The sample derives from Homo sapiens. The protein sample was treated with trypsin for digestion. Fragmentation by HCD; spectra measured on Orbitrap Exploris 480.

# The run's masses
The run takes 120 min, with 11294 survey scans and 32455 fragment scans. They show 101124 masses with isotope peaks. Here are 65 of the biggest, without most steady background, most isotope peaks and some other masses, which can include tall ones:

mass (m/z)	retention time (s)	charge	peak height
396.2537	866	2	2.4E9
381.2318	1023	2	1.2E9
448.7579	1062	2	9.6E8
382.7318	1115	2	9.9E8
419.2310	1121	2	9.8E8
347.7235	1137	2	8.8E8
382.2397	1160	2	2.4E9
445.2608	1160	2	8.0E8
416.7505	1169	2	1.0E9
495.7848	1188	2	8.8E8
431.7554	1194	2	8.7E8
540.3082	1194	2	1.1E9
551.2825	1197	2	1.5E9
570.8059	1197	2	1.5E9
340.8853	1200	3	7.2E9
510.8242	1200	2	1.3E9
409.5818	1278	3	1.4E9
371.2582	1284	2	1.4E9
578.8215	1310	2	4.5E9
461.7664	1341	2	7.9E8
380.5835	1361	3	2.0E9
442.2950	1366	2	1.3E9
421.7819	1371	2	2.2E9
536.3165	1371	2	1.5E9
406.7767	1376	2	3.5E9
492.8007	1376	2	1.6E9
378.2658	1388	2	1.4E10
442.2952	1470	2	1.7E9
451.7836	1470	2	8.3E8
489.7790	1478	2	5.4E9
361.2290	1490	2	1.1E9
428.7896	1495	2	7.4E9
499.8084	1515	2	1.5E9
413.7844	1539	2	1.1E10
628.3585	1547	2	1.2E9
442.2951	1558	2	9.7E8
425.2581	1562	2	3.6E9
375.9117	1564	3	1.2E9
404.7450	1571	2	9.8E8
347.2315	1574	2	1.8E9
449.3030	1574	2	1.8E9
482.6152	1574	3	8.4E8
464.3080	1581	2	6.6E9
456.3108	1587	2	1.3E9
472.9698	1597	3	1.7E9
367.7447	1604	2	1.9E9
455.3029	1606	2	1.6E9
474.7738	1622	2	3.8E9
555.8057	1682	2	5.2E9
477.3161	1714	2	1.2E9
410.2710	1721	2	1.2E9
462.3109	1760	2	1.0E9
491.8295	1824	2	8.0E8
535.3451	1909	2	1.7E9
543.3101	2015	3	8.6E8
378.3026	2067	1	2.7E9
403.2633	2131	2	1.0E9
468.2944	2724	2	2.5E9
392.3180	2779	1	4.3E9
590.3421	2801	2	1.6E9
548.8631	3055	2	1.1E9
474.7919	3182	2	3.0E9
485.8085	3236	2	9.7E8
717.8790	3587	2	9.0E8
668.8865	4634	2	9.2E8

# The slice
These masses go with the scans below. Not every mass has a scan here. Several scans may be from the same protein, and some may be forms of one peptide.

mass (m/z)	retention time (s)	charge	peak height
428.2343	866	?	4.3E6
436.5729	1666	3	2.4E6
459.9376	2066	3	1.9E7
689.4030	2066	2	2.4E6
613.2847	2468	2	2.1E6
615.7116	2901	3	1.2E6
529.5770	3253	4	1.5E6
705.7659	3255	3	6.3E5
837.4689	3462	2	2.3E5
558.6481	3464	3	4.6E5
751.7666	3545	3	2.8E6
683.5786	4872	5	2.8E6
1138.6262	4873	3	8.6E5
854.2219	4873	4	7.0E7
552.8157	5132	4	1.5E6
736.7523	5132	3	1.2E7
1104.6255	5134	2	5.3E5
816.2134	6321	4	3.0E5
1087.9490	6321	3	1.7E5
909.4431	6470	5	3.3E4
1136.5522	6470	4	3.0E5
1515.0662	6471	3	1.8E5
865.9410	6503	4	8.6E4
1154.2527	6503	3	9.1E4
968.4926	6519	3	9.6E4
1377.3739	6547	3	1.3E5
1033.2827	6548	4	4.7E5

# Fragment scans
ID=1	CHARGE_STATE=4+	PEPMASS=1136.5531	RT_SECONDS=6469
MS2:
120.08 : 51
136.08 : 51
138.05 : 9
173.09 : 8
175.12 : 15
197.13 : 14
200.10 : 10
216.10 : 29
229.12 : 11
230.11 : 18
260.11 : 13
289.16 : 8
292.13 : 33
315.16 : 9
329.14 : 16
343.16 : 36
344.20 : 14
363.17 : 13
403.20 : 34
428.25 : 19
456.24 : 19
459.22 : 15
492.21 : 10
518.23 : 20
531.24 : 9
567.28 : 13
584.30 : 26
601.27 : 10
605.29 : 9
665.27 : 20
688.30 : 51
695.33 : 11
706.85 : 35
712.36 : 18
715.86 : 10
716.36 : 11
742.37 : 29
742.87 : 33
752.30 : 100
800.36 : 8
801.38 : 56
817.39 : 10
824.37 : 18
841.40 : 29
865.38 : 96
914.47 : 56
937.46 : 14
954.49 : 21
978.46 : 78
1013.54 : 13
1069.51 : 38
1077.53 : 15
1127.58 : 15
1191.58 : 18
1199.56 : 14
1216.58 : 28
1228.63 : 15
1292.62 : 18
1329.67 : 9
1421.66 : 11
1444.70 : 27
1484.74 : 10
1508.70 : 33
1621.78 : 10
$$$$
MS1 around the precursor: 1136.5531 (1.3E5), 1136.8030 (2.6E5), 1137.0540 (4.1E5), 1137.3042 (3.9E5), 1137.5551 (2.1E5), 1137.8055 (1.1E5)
Candidate: LDNLQQEIDFLTALYQAELSQMQTQISETNVILSM[Oxidation]DNNR
Reliability: 99%
From: Keratin, type II cytoskeletal 1 (KRT1, P04264) (or a close relative), a common contaminant
Peak identities: 120.08 = imm(F); 136.08 = imm(Y); 173.09 = int(TA); 175.12 = y1; 200.10 = int(QA); 216.10 = int(SQ); 229.12 = b2; 230.11 = int(QT); 260.11 = int(QM); 289.16 = y2; 292.13 = int(YQ); 315.16 = a3; 329.14 = int(QAE); 343.16 = b3; 363.17 = int(YQA); 403.20 = y3; 428.25 = a4; 456.24 = b4; 492.21 = int(YQAE); 518.23 = y4; 567.28 = b5-NH3; 584.30 = b5; 601.27 = y5-CH4SO; 665.27 = y5; 688.30 = y6-CH4SO; 695.33 = b6-NH3; 712.36 = b6; 752.30 = y6; 801.38 = y7-CH4SO; 824.37 = b7-NH3; 841.40 = b7; 865.38 = y7; 914.47 = y8-CH4SO; 937.46 = b8-NH3; 954.49 = b8; 978.46 = y8; 1013.54 = y9-CH4SO; 1069.51 = b9; 1077.53 = y9; 1127.58 = y10-CH4SO; 1191.58 = y10; 1199.56 = b10-NH3; 1216.58 = b10; 1228.63 = y11-CH4SO; 1292.62 = y11; 1329.67 = b11; 1421.66 = y12; 1444.70 = y13-CH4SO; 1508.70 = y13; 1621.78 = y14

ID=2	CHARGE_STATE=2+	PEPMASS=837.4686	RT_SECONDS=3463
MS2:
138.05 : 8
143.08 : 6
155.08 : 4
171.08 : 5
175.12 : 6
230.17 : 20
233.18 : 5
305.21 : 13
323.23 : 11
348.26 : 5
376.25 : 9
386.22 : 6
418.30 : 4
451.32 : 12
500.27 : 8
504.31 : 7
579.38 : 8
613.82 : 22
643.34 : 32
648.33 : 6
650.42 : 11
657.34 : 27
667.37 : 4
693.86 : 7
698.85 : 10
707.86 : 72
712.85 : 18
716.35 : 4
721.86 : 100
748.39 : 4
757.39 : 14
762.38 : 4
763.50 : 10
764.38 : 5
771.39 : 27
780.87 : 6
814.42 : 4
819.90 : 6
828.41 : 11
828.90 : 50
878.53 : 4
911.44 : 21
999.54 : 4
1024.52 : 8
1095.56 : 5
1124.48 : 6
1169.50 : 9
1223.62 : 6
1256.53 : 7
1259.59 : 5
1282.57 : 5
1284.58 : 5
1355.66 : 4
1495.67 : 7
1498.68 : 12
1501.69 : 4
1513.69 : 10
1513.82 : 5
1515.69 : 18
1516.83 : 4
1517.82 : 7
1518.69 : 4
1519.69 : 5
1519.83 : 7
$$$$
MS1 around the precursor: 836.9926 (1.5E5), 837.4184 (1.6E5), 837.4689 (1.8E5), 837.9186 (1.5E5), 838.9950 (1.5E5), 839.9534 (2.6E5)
Candidate: [TMTpro]-AQYEDIAQK[TMTpro]
Reliability: 90%
From: Keratin, type II cytoskeletal 1 (KRT1, P04264) (or a close relative), a common contaminant
Peak identities: 305.21 = intact tag; 348.26 = a1; 376.25 = b1; 451.32 = y1; 504.31 = b2; 579.38 = y2; 650.42 = y3; 667.37 = b3; 763.50 = y4; 878.53 = y5; 911.44 = b5; 1024.52 = b6; 1095.56 = b7; 1223.62 = b8

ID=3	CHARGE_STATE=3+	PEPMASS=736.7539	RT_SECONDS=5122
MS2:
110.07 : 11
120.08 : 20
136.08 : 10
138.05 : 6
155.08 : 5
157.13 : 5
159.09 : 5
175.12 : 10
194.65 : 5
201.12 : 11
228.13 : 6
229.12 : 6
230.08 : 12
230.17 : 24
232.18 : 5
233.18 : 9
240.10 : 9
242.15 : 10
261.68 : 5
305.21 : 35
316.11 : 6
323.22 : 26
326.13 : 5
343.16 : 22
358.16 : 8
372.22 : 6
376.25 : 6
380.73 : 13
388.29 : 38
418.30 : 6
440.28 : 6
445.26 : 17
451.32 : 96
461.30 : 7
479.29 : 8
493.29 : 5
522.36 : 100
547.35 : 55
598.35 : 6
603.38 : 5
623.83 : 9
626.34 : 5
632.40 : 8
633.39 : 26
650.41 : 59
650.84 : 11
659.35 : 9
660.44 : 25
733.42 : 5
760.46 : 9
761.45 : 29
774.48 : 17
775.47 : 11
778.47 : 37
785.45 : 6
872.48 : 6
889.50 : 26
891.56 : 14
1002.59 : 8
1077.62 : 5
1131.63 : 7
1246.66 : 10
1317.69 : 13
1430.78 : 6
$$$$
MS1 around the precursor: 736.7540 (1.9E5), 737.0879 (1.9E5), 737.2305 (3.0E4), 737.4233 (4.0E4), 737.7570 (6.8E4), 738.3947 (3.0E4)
Candidate: NK[TMTpro]LNDLEDALQQAK[TMTpro]
Reliability: 99%
From: Keratin, type II cytoskeletal 1 (KRT1, P04264) (or a close relative), a common contaminant
Peak identities: 201.12 = int(DL-CO); 228.13 = int(LN); 229.12 = int(DL); 230.08 = int(ND); 242.15 = int(LQ); 261.68 = y2++; 305.21 = intact tag; 316.11 = int(EDA); 343.16 = int(LND); 358.16 = int(DLE); 445.26 = b5++; 451.32 = y1; 493.29 = b6-NH3++; 522.36 = y2; 547.35 = b2; 623.83 = b8++; 632.40 = y3-H2O; 633.39 = y3-NH3; 650.41 = y3; 650.84 = b9-NH3++; 659.35 = b9++; 660.44 = b3; 760.46 = y4-H2O; 761.45 = y4-NH3; 774.48 = b4; 775.47 = int(K[TMTpro]LND); 778.47 = y4; 872.48 = b5-NH3; 889.50 = b5; 891.56 = y5; 1002.59 = b6; 1077.62 = y7; 1131.63 = b7; 1246.66 = b8; 1317.69 = b9; 1430.78 = b10

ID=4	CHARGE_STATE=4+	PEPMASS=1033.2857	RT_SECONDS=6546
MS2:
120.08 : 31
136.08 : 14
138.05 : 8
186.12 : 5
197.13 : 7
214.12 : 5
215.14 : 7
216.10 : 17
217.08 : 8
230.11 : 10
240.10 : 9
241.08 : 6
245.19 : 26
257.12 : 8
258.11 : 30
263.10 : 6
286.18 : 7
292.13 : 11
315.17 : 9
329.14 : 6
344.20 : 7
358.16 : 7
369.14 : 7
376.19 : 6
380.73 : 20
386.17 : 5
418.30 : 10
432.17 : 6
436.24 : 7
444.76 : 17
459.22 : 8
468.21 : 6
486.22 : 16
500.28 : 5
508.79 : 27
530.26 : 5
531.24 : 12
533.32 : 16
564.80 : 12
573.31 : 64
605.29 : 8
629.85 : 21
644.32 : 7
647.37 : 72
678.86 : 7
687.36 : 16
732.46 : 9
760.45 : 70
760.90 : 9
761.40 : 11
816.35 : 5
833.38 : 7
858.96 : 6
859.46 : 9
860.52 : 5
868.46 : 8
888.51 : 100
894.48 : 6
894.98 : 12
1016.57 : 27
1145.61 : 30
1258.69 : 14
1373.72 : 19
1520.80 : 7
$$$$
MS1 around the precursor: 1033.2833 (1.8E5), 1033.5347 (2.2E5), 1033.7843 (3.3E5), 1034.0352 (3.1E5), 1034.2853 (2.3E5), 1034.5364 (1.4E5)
Candidate: [TMTpro]-LDNLQQEIDFLTALYQAELSQM[Oxidation]QTQISETNVIL
Reliability: 85%
From: Keratin, type II cytoskeletal 1 (KRT1, P04264) (or a close relative), a common contaminant
Peak identities: 120.08 = imm(F); 136.08 = imm(Y); 186.12 = int(NV-CO); 197.13 = int(LT-H2O); 214.12 = int(NV); 215.14 = int(LT); 216.10 = int(SQ); 217.08 = int(SE); 230.11 = int(QT); 240.10 = int(QE-H2O); 245.19 = y2; 257.12 = int(QQ); 258.11 = int(QE); 263.10 = int(DF); 286.18 = int(LTA); 292.13 = int(YQ); 315.17 = int(TNV); 329.14 = int(QAE); 358.16 = int(EID); 376.19 = int(IDF); 386.17 = int(QQE); 418.30 = b1; 432.17 = int(SETN); 486.22 = int(QEID); 533.32 = b2; 647.37 = b3; 732.46 = a4; 760.45 = b4; 860.52 = a5; 888.51 = b5; 1016.57 = b6; 1145.61 = b7; 1258.69 = b8; 1373.72 = b9; 1520.80 = b10

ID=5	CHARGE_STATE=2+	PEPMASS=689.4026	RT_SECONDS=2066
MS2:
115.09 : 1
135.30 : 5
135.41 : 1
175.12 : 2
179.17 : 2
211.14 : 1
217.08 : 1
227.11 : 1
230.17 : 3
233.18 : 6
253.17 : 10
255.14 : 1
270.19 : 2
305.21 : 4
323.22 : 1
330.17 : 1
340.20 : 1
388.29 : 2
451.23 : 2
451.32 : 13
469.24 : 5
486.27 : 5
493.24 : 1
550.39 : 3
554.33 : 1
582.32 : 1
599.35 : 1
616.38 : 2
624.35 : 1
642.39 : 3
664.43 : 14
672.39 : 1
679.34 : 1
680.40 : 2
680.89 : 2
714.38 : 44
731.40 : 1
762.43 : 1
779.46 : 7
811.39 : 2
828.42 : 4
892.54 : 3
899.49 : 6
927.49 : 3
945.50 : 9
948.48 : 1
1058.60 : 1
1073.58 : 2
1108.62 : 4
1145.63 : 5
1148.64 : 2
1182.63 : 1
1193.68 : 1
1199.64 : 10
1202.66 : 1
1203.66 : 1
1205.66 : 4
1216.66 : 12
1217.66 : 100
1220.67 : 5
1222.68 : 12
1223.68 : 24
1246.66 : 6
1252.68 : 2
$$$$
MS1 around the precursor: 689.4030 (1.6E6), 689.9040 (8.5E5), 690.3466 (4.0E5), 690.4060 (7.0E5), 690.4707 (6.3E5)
Candidate: LRSEIDNVK[TMTpro]
Reliability: 99%
From: Keratin, type II cytoskeletal 1 (KRT1, P04264) (or a close relative), a common contaminant
Peak identities: 253.17 = b2-NH3; 270.19 = b2; 305.21 = intact tag; 330.17 = int(SEI); 340.20 = b3-NH3; 451.32 = y1; 469.24 = b4-NH3; 486.27 = b4; 550.39 = y2; 582.32 = b5-NH3; 599.35 = b5; 624.35 = y8-NH3++; 664.43 = y3; 680.40 = prec-H2O++; 680.89 = prec-NH3++; 714.38 = b6; 762.43 = y4-NH3; 779.46 = y4; 811.39 = b7-NH3; 828.42 = b7; 892.54 = y5; 899.49 = a8; 927.49 = b8; 1108.62 = y7

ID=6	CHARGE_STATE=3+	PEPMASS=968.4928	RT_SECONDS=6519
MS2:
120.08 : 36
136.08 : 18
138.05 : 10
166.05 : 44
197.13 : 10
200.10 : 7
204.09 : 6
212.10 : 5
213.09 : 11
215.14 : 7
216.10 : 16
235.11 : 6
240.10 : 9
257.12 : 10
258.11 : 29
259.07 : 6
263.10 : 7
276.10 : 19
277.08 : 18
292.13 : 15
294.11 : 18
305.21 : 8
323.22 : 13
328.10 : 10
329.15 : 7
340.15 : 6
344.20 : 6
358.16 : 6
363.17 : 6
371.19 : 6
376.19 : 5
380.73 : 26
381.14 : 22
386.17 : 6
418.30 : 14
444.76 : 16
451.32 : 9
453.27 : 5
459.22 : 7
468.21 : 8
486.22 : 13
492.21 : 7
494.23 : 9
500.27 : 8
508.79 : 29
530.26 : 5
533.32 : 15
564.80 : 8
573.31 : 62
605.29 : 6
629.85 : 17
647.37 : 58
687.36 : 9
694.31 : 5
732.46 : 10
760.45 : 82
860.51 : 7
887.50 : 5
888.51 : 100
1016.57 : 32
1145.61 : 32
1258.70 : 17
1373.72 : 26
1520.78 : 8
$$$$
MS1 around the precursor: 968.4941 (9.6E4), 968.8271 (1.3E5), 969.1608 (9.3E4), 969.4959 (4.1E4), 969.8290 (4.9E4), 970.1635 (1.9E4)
Against scan 4, this peptide measures about 1226.66 Da lighter. Recurring here: scan 4's b3, b4, b5, b6, b7, b8, b9 and b10.
Candidate: [TMTpro]-LDNLQQEIDFLTALYQAELSQM[Oxidation]
Reliability: 99%
From: Keratin, type II cytoskeletal 1 (KRT1, P04264) (or a close relative), a common contaminant
Peak identities: 120.08 = imm(F); 136.08 = imm(Y); 166.05 = y1; 197.13 = int(LT-H2O); 200.10 = int(QA); 215.14 = int(LT); 216.10 = int(SQ); 235.11 = int(DF-CO); 240.10 = int(QE-H2O); 257.12 = int(QQ); 258.11 = int(QE); 263.10 = int(DF); 276.10 = y2-H2O; 277.08 = y2-NH3; 292.13 = int(YQ); 294.11 = y2; 305.21 = intact tag; 329.15 = int(QAE); 340.15 = int(EID-H2O); 358.16 = int(EID); 363.17 = int(YQA); 371.19 = int(QEI); 376.19 = int(IDF); 381.14 = y3; 386.17 = int(QQE); 418.30 = b1; 486.22 = int(QEID); 492.21 = int(YQAE); 494.23 = y4; 533.32 = b2; 647.37 = b3; 694.31 = y6; 732.46 = a4; 760.45 = b4; 860.51 = a5; 888.51 = b5; 1016.57 = b6; 1145.61 = b7; 1258.70 = b8; 1373.72 = b9; 1520.78 = b10

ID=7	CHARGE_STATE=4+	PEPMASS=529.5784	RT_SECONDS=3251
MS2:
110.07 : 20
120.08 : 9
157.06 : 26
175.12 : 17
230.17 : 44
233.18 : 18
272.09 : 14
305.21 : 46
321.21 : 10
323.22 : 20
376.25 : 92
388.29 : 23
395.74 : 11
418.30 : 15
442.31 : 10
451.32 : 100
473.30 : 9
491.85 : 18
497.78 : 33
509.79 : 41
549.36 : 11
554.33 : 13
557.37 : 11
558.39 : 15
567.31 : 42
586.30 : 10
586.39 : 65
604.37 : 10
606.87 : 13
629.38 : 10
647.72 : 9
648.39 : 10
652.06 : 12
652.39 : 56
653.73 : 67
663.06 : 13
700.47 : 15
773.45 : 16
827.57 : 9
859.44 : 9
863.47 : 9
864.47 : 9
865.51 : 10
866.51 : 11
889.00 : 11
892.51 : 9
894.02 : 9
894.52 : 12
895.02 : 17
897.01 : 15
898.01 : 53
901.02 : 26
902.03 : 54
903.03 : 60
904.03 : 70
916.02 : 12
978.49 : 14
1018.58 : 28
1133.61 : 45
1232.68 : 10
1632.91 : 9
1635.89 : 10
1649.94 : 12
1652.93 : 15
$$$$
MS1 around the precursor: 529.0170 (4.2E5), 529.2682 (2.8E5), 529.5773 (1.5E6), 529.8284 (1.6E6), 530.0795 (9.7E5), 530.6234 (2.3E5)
Candidate: [TMTpro]-LRSEIDN[Deamidated]VK[TMTpro]K[TMTpro]
Reliability: 99%
From: Keratin, type II cytoskeletal 1 (KRT1, P04264) (or a close relative), a common contaminant
Peak identities: 305.21 = intact tag; 395.74 = b4++; 418.30 = b1; 442.31 = y2++; 451.32 = y1; 491.85 = y3++; 509.79 = b6++; 549.36 = y4++; 557.37 = b2-NH3; 567.31 = b7++; 606.87 = y5++; 773.45 = b4-NH3; 1018.58 = b6; 1133.61 = b7; 1232.68 = b8

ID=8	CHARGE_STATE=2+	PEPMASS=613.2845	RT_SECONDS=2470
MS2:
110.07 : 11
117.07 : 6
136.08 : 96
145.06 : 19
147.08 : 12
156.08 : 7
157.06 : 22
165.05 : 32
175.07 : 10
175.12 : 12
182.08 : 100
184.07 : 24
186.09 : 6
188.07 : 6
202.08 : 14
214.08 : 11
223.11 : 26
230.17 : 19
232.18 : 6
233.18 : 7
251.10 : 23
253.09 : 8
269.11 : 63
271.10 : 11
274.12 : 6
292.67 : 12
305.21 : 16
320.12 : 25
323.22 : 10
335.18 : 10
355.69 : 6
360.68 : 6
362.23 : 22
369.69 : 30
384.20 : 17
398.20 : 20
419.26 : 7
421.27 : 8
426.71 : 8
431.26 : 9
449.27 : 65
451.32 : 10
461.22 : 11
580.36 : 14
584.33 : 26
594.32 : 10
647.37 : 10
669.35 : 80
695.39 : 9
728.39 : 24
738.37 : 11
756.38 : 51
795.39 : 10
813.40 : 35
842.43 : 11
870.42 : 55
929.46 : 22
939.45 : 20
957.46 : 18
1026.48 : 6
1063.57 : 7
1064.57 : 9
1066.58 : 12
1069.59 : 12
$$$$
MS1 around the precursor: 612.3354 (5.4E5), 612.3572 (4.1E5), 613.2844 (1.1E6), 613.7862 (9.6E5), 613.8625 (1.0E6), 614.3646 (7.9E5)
Candidate: [TMTpro]-GSYGSGGSSY
Reliability: 99%
From: Keratin, type II cytoskeletal 1 (KRT1, P04264) (or a close relative), a common contaminant
Peak identities: 117.07 = int(GS-CO); 136.08 = imm(Y); 145.06 = int(GS); 147.08 = int(SS-CO); 157.06 = int(SS-H2O); 175.07 = int(SS); 182.08 = y1; 184.07 = int(GSG-H2O); 202.08 = int(GSG); 251.10 = y2-H2O; 269.11 = y2; 305.21 = intact tag; 362.23 = b1; 421.27 = a2; 431.26 = b2-H2O; 449.27 = b2; 584.33 = a3; 594.32 = b3-H2O; 669.35 = b4; 728.39 = a5; 738.37 = b5-H2O; 756.38 = b5; 795.39 = b6-H2O; 813.40 = b6; 842.43 = a7; 870.42 = b7; 929.46 = a8; 939.45 = b8-H2O; 957.46 = b8; 1026.48 = b9-H2O

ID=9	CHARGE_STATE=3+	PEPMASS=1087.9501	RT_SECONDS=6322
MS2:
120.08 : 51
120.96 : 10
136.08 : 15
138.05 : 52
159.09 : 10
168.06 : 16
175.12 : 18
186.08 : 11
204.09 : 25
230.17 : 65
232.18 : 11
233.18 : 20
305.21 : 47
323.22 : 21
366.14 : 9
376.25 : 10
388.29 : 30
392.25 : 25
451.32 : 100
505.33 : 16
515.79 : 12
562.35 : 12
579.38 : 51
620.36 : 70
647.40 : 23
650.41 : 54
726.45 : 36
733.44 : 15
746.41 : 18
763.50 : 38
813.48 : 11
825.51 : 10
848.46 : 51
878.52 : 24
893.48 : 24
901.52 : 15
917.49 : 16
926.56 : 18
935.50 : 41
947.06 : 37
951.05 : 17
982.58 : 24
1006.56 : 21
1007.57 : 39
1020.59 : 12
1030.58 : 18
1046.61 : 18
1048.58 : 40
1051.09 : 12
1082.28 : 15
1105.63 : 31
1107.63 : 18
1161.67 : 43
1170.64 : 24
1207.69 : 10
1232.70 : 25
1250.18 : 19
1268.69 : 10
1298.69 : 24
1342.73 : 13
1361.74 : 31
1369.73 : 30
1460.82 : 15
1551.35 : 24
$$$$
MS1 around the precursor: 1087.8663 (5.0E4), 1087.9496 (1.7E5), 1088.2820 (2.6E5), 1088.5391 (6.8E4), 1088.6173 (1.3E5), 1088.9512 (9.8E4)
Compared with scan 2, the neutral mass is about 1587.91 Da heavier. Shared peaks include scan 2's y1, y2, y3, y4 and y5.
Candidate: [TMTpro]-SLDLDSIIAEVK[TMTpro]AQYEDIAQK[TMTpro]
Reliability: 99%
From: Keratin, type II cytoskeletal 1 (KRT1, P04264) (or a close relative), a common contaminant
Peak identities: 136.08 = imm(Y); 305.21 = intact tag; 392.25 = b1; 451.32 = y1; 505.33 = b2; 562.35 = y2-NH3; 579.38 = y2; 620.36 = b3; 650.41 = y3; 733.44 = b4; 763.50 = y4; 848.46 = b5; 878.52 = y5; 901.52 = y10++; 917.49 = b6-H2O; 935.50 = b6; 947.06 = b12++; 951.05 = y11++; 982.58 = b13++; 1006.56 = y12-H2O++; 1007.57 = y6; 1020.59 = a7; 1030.58 = b7-H2O; 1046.61 = b14++; 1048.58 = b7; 1051.09 = y13++; 1082.28 = prec-NH3+++; 1107.63 = y14++; 1161.67 = b8; 1170.64 = y7; 1207.69 = y16++; 1232.70 = b9; 1250.18 = b17++; 1298.69 = y8; 1361.74 = b10; 1369.73 = y9; 1460.82 = b11

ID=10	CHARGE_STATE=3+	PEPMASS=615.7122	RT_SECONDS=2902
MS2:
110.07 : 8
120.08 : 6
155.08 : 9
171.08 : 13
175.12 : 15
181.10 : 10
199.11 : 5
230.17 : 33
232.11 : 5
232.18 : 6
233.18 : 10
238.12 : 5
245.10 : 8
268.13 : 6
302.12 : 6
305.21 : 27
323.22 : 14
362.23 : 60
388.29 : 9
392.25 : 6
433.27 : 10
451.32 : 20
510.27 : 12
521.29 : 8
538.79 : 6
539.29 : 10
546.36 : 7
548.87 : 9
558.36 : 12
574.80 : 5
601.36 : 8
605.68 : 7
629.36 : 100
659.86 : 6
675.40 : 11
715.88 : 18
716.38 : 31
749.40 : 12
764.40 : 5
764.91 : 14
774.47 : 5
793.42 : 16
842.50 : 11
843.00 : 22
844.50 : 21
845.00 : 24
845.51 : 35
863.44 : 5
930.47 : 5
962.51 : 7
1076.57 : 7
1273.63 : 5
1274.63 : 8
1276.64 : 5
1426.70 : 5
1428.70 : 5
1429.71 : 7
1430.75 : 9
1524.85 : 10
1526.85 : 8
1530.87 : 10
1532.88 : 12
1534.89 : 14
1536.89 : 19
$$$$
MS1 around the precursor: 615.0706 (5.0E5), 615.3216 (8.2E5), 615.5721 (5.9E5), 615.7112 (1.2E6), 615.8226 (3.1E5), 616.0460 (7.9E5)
Against scan 7, the neutral mass is about 270.17 Da lighter. The peaks in common include that scan's y1. Moved by the same mass: that scan's b7 to 863.44 (b5 here), b8 to 962.51 (b6 here).
Candidate: [TMTpro]-SEIDNVK[TMTpro]K[TMTpro]
Reliability: 90%
From: Keratin, type II cytoskeletal 1 (KRT1, P04264) (or a close relative), a common contaminant
Peak identities: 305.21 = intact tag; 392.25 = b1; 451.32 = y1; 521.29 = b2; 548.87 = y4++; 749.40 = b4; 863.44 = b5; 962.51 = b6

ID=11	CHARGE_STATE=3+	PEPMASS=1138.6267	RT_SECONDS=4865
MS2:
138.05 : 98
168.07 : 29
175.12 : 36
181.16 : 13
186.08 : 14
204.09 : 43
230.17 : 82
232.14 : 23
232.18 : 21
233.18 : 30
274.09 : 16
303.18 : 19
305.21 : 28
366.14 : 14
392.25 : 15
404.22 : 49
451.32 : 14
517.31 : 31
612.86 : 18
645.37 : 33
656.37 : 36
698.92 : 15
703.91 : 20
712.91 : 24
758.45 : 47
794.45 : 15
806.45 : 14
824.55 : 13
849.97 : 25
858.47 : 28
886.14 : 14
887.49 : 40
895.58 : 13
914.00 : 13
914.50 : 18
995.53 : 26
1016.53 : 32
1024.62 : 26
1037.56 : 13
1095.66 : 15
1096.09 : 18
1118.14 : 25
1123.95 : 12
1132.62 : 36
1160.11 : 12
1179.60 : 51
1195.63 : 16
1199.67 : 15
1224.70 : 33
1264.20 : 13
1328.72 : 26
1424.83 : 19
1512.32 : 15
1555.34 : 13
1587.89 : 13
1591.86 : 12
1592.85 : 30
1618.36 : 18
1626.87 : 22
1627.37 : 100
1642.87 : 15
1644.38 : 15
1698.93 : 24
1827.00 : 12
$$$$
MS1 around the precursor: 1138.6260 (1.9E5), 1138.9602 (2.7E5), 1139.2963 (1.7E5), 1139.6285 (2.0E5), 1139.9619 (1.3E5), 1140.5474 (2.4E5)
Candidate: [TMTpro]-SK[TMTpro]AEAESLYQSK[TMTpro]YEELQITAGR
Reliability: 99%
From: Keratin, type II cytoskeletal 1 (KRT1, P04264) (or a close relative), a common contaminant
Peak identities: 175.12 = y1; 232.14 = y2; 303.18 = y3; 305.21 = intact tag; 392.25 = b1; 404.22 = y4; 517.31 = y5; 612.86 = b6++; 645.37 = y6; 656.37 = b7++; 703.91 = b8-H2O++; 712.91 = b8++; 758.45 = y7; 794.45 = b9++; 806.45 = y11++; 824.55 = b2; 849.97 = y12++; 858.47 = b10++; 887.49 = y8; 895.58 = b3; 914.00 = y13++; 914.50 = y13++ 13C; 995.53 = y14++; 1016.53 = y9; 1024.62 = b4; 1095.66 = b5; 1118.14 = b12++; 1132.62 = prec-H2O+++; 1160.11 = y17++; 1179.60 = y10; 1195.63 = y18++; 1199.67 = b13++; 1224.70 = b6; 1264.20 = b14++; 1328.72 = b15++; 1424.83 = b8; 1587.89 = b9; 1698.93 = y12; 1827.00 = y13

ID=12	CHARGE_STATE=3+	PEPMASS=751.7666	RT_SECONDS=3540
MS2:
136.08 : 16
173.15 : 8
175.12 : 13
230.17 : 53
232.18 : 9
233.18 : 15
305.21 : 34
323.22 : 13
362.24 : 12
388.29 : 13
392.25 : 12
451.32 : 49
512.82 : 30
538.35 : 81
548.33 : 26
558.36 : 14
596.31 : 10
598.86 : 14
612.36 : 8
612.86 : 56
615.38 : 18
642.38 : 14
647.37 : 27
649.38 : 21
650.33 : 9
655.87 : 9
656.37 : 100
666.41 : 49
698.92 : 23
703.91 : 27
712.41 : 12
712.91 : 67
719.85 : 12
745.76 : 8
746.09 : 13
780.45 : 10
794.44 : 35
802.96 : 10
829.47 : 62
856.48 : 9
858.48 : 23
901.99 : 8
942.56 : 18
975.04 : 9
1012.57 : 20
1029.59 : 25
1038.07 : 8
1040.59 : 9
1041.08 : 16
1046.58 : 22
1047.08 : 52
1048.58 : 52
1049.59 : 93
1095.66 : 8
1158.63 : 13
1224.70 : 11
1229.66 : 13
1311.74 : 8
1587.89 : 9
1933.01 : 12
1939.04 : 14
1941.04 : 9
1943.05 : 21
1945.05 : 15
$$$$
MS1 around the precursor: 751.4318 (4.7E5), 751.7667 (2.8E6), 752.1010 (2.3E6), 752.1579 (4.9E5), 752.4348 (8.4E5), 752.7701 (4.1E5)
Compared with scan 11, this peptide measures about 1160.58 Da lighter. Shared peaks include that scan's b5, b6, b6++, b7++, b8++, b9, b9++ and b10++. Shifted by that mass: scan 11's y12 to 538.35 (y2 here), y13 to 666.41 (y3 here).
Candidate: [TMTpro]-SK[TMTpro]AEAESLYQSK[TMTpro]
Reliability: 99%
From: Keratin, type II cytoskeletal 1 (KRT1, P04264) (or a close relative), a common contaminant
Peak identities: 136.08 = imm(Y); 305.21 = intact tag; 392.25 = b1; 451.32 = y1; 512.82 = b4++; 538.35 = y2; 548.33 = b5++; 612.86 = b6++; 647.37 = b7-H2O++; 649.38 = y3-NH3; 656.37 = b7++; 666.41 = y3; 703.91 = b8-H2O++; 712.91 = b8++; 745.76 = prec-H2O+++; 746.09 = prec-NH3+++; 794.44 = b9++; 829.47 = y4; 858.48 = b10++; 901.99 = b11++; 942.56 = y5; 1012.57 = y6-NH3; 1029.59 = y6; 1095.66 = b5; 1158.63 = y7; 1224.70 = b6; 1229.66 = y8; 1311.74 = b7; 1587.89 = b9

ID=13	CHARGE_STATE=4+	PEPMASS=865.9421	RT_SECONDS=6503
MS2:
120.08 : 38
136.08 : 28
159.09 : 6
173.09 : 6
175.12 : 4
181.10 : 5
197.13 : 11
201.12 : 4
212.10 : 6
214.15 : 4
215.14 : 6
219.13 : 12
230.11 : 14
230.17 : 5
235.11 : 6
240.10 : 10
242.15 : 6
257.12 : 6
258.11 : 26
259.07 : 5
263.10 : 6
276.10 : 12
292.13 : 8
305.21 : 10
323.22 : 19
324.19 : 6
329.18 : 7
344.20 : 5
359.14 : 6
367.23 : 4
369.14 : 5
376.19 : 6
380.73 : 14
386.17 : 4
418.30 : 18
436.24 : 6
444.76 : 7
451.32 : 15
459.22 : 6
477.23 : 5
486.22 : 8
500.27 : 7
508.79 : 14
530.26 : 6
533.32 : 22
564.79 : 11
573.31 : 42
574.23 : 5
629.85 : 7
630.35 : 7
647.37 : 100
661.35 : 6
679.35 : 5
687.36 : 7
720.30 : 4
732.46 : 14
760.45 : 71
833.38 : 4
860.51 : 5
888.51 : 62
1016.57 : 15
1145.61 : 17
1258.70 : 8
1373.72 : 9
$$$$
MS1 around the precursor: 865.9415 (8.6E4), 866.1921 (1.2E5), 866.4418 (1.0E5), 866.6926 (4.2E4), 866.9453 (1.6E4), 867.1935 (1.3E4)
Against scan 6, the neutral mass is about 557.28 Da heavier. Recurring here: scan 6's b2, b3, b4, b5, b6, b7, b8 and b9.
Candidate: [TMTpro]-LDNLQQEIDFLTALYQAELSQM[Oxidation]QTQIS
Reliability: 90%
From: Keratin, type II cytoskeletal 1 (KRT1, P04264) (or a close relative), a common contaminant
Peak identities: 120.08 = imm(F); 136.08 = imm(Y); 173.09 = int(TA); 197.13 = int(LT-H2O); 201.12 = y2-H2O; 212.10 = int(QT-H2O); 214.15 = int(LQ-CO); 215.14 = int(LT); 219.13 = y2; 230.11 = int(QT); 235.11 = int(DF-CO); 240.10 = int(QE-H2O); 242.15 = int(LQ); 257.12 = int(QQ); 258.11 = int(QE); 263.10 = int(DF); 276.10 = int(QM[Oxidation]); 292.13 = int(YQ); 305.21 = intact tag; 329.18 = y3-H2O; 376.19 = int(IDF); 386.17 = int(QQE); 418.30 = b1; 477.23 = int(DFLT); 486.22 = int(QEID); 533.32 = b2; 647.37 = b3; 732.46 = a4; 760.45 = b4; 833.38 = y7-H2O; 860.51 = a5; 888.51 = b5; 1016.57 = b6; 1145.61 = b7; 1258.70 = b8; 1373.72 = b9

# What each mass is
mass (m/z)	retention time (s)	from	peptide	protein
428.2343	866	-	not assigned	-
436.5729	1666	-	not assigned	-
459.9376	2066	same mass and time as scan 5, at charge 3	LRSEIDNVK[TMTpro]	KRT1 (or a close relative), a contaminant
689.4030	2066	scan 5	LRSEIDNVK[TMTpro]	KRT1 (or a close relative), a contaminant
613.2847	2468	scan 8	[TMTpro]-GSYGSGGSSY	KRT1 (or a close relative), a contaminant
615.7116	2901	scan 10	[TMTpro]-SEIDNVK[TMTpro]K[TMTpro]	KRT1 (or a close relative), a contaminant
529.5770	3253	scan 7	[TMTpro]-LRSEIDN[Deamidated]VK[TMTpro]K[TMTpro]	KRT1 (or a close relative), a contaminant
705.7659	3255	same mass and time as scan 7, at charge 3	[TMTpro]-LRSEIDN[Deamidated]VK[TMTpro]K[TMTpro]	KRT1 (or a close relative), a contaminant
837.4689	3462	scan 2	[TMTpro]-AQYEDIAQK[TMTpro]	KRT1 (or a close relative), a contaminant
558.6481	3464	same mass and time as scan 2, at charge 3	[TMTpro]-AQYEDIAQK[TMTpro]	KRT1 (or a close relative), a contaminant
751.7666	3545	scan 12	[TMTpro]-SK[TMTpro]AEAESLYQSK[TMTpro]	KRT1 (or a close relative), a contaminant
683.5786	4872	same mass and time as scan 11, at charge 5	[TMTpro]-SK[TMTpro]AEAESLYQSK[TMTpro]YEELQITAGR	KRT1 (or a close relative), a contaminant
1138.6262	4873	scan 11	[TMTpro]-SK[TMTpro]AEAESLYQSK[TMTpro]YEELQITAGR	KRT1 (or a close relative), a contaminant
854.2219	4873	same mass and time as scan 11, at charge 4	[TMTpro]-SK[TMTpro]AEAESLYQSK[TMTpro]YEELQITAGR	KRT1 (or a close relative), a contaminant
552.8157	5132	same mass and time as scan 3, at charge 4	NK[TMTpro]LNDLEDALQQAK[TMTpro]	KRT1 (or a close relative), a contaminant
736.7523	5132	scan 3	NK[TMTpro]LNDLEDALQQAK[TMTpro]	KRT1 (or a close relative), a contaminant
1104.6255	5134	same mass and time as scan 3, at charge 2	NK[TMTpro]LNDLEDALQQAK[TMTpro]	KRT1 (or a close relative), a contaminant
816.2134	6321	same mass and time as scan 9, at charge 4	[TMTpro]-SLDLDSIIAEVK[TMTpro]AQYEDIAQK[TMTpro]	KRT1 (or a close relative), a contaminant
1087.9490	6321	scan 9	[TMTpro]-SLDLDSIIAEVK[TMTpro]AQYEDIAQK[TMTpro]	KRT1 (or a close relative), a contaminant
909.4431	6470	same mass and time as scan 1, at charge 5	LDNLQQEIDFLTALYQAELSQMQTQISETNVILSM[Oxidation]DNNR	KRT1 (or a close relative), a contaminant
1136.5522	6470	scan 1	LDNLQQEIDFLTALYQAELSQMQTQISETNVILSM[Oxidation]DNNR	KRT1 (or a close relative), a contaminant
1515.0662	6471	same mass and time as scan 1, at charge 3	LDNLQQEIDFLTALYQAELSQMQTQISETNVILSM[Oxidation]DNNR	KRT1 (or a close relative), a contaminant
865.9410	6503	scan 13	[TMTpro]-LDNLQQEIDFLTALYQAELSQM[Oxidation]QTQIS	KRT1 (or a close relative), a contaminant
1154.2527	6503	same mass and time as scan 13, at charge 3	[TMTpro]-LDNLQQEIDFLTALYQAELSQM[Oxidation]QTQIS	KRT1 (or a close relative), a contaminant
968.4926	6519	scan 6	[TMTpro]-LDNLQQEIDFLTALYQAELSQM[Oxidation]	KRT1 (or a close relative), a contaminant
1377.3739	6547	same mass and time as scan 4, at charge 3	[TMTpro]-LDNLQQEIDFLTALYQAELSQM[Oxidation]QTQISETNVIL	KRT1 (or a close relative), a contaminant
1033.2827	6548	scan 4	[TMTpro]-LDNLQQEIDFLTALYQAELSQM[Oxidation]QTQISETNVIL	KRT1 (or a close relative), a contaminant

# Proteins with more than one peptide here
- Scans 1, 2, 3, 4, 5, 6, 7, 8, 9, 10, 11, 12 and 13: 13 peptides of Keratin, type II cytoskeletal 1 (KRT1, P04264), a common contaminant. These scans cover residues 305-386, 408-417, 442-455 and 550-559 of its 644 residues.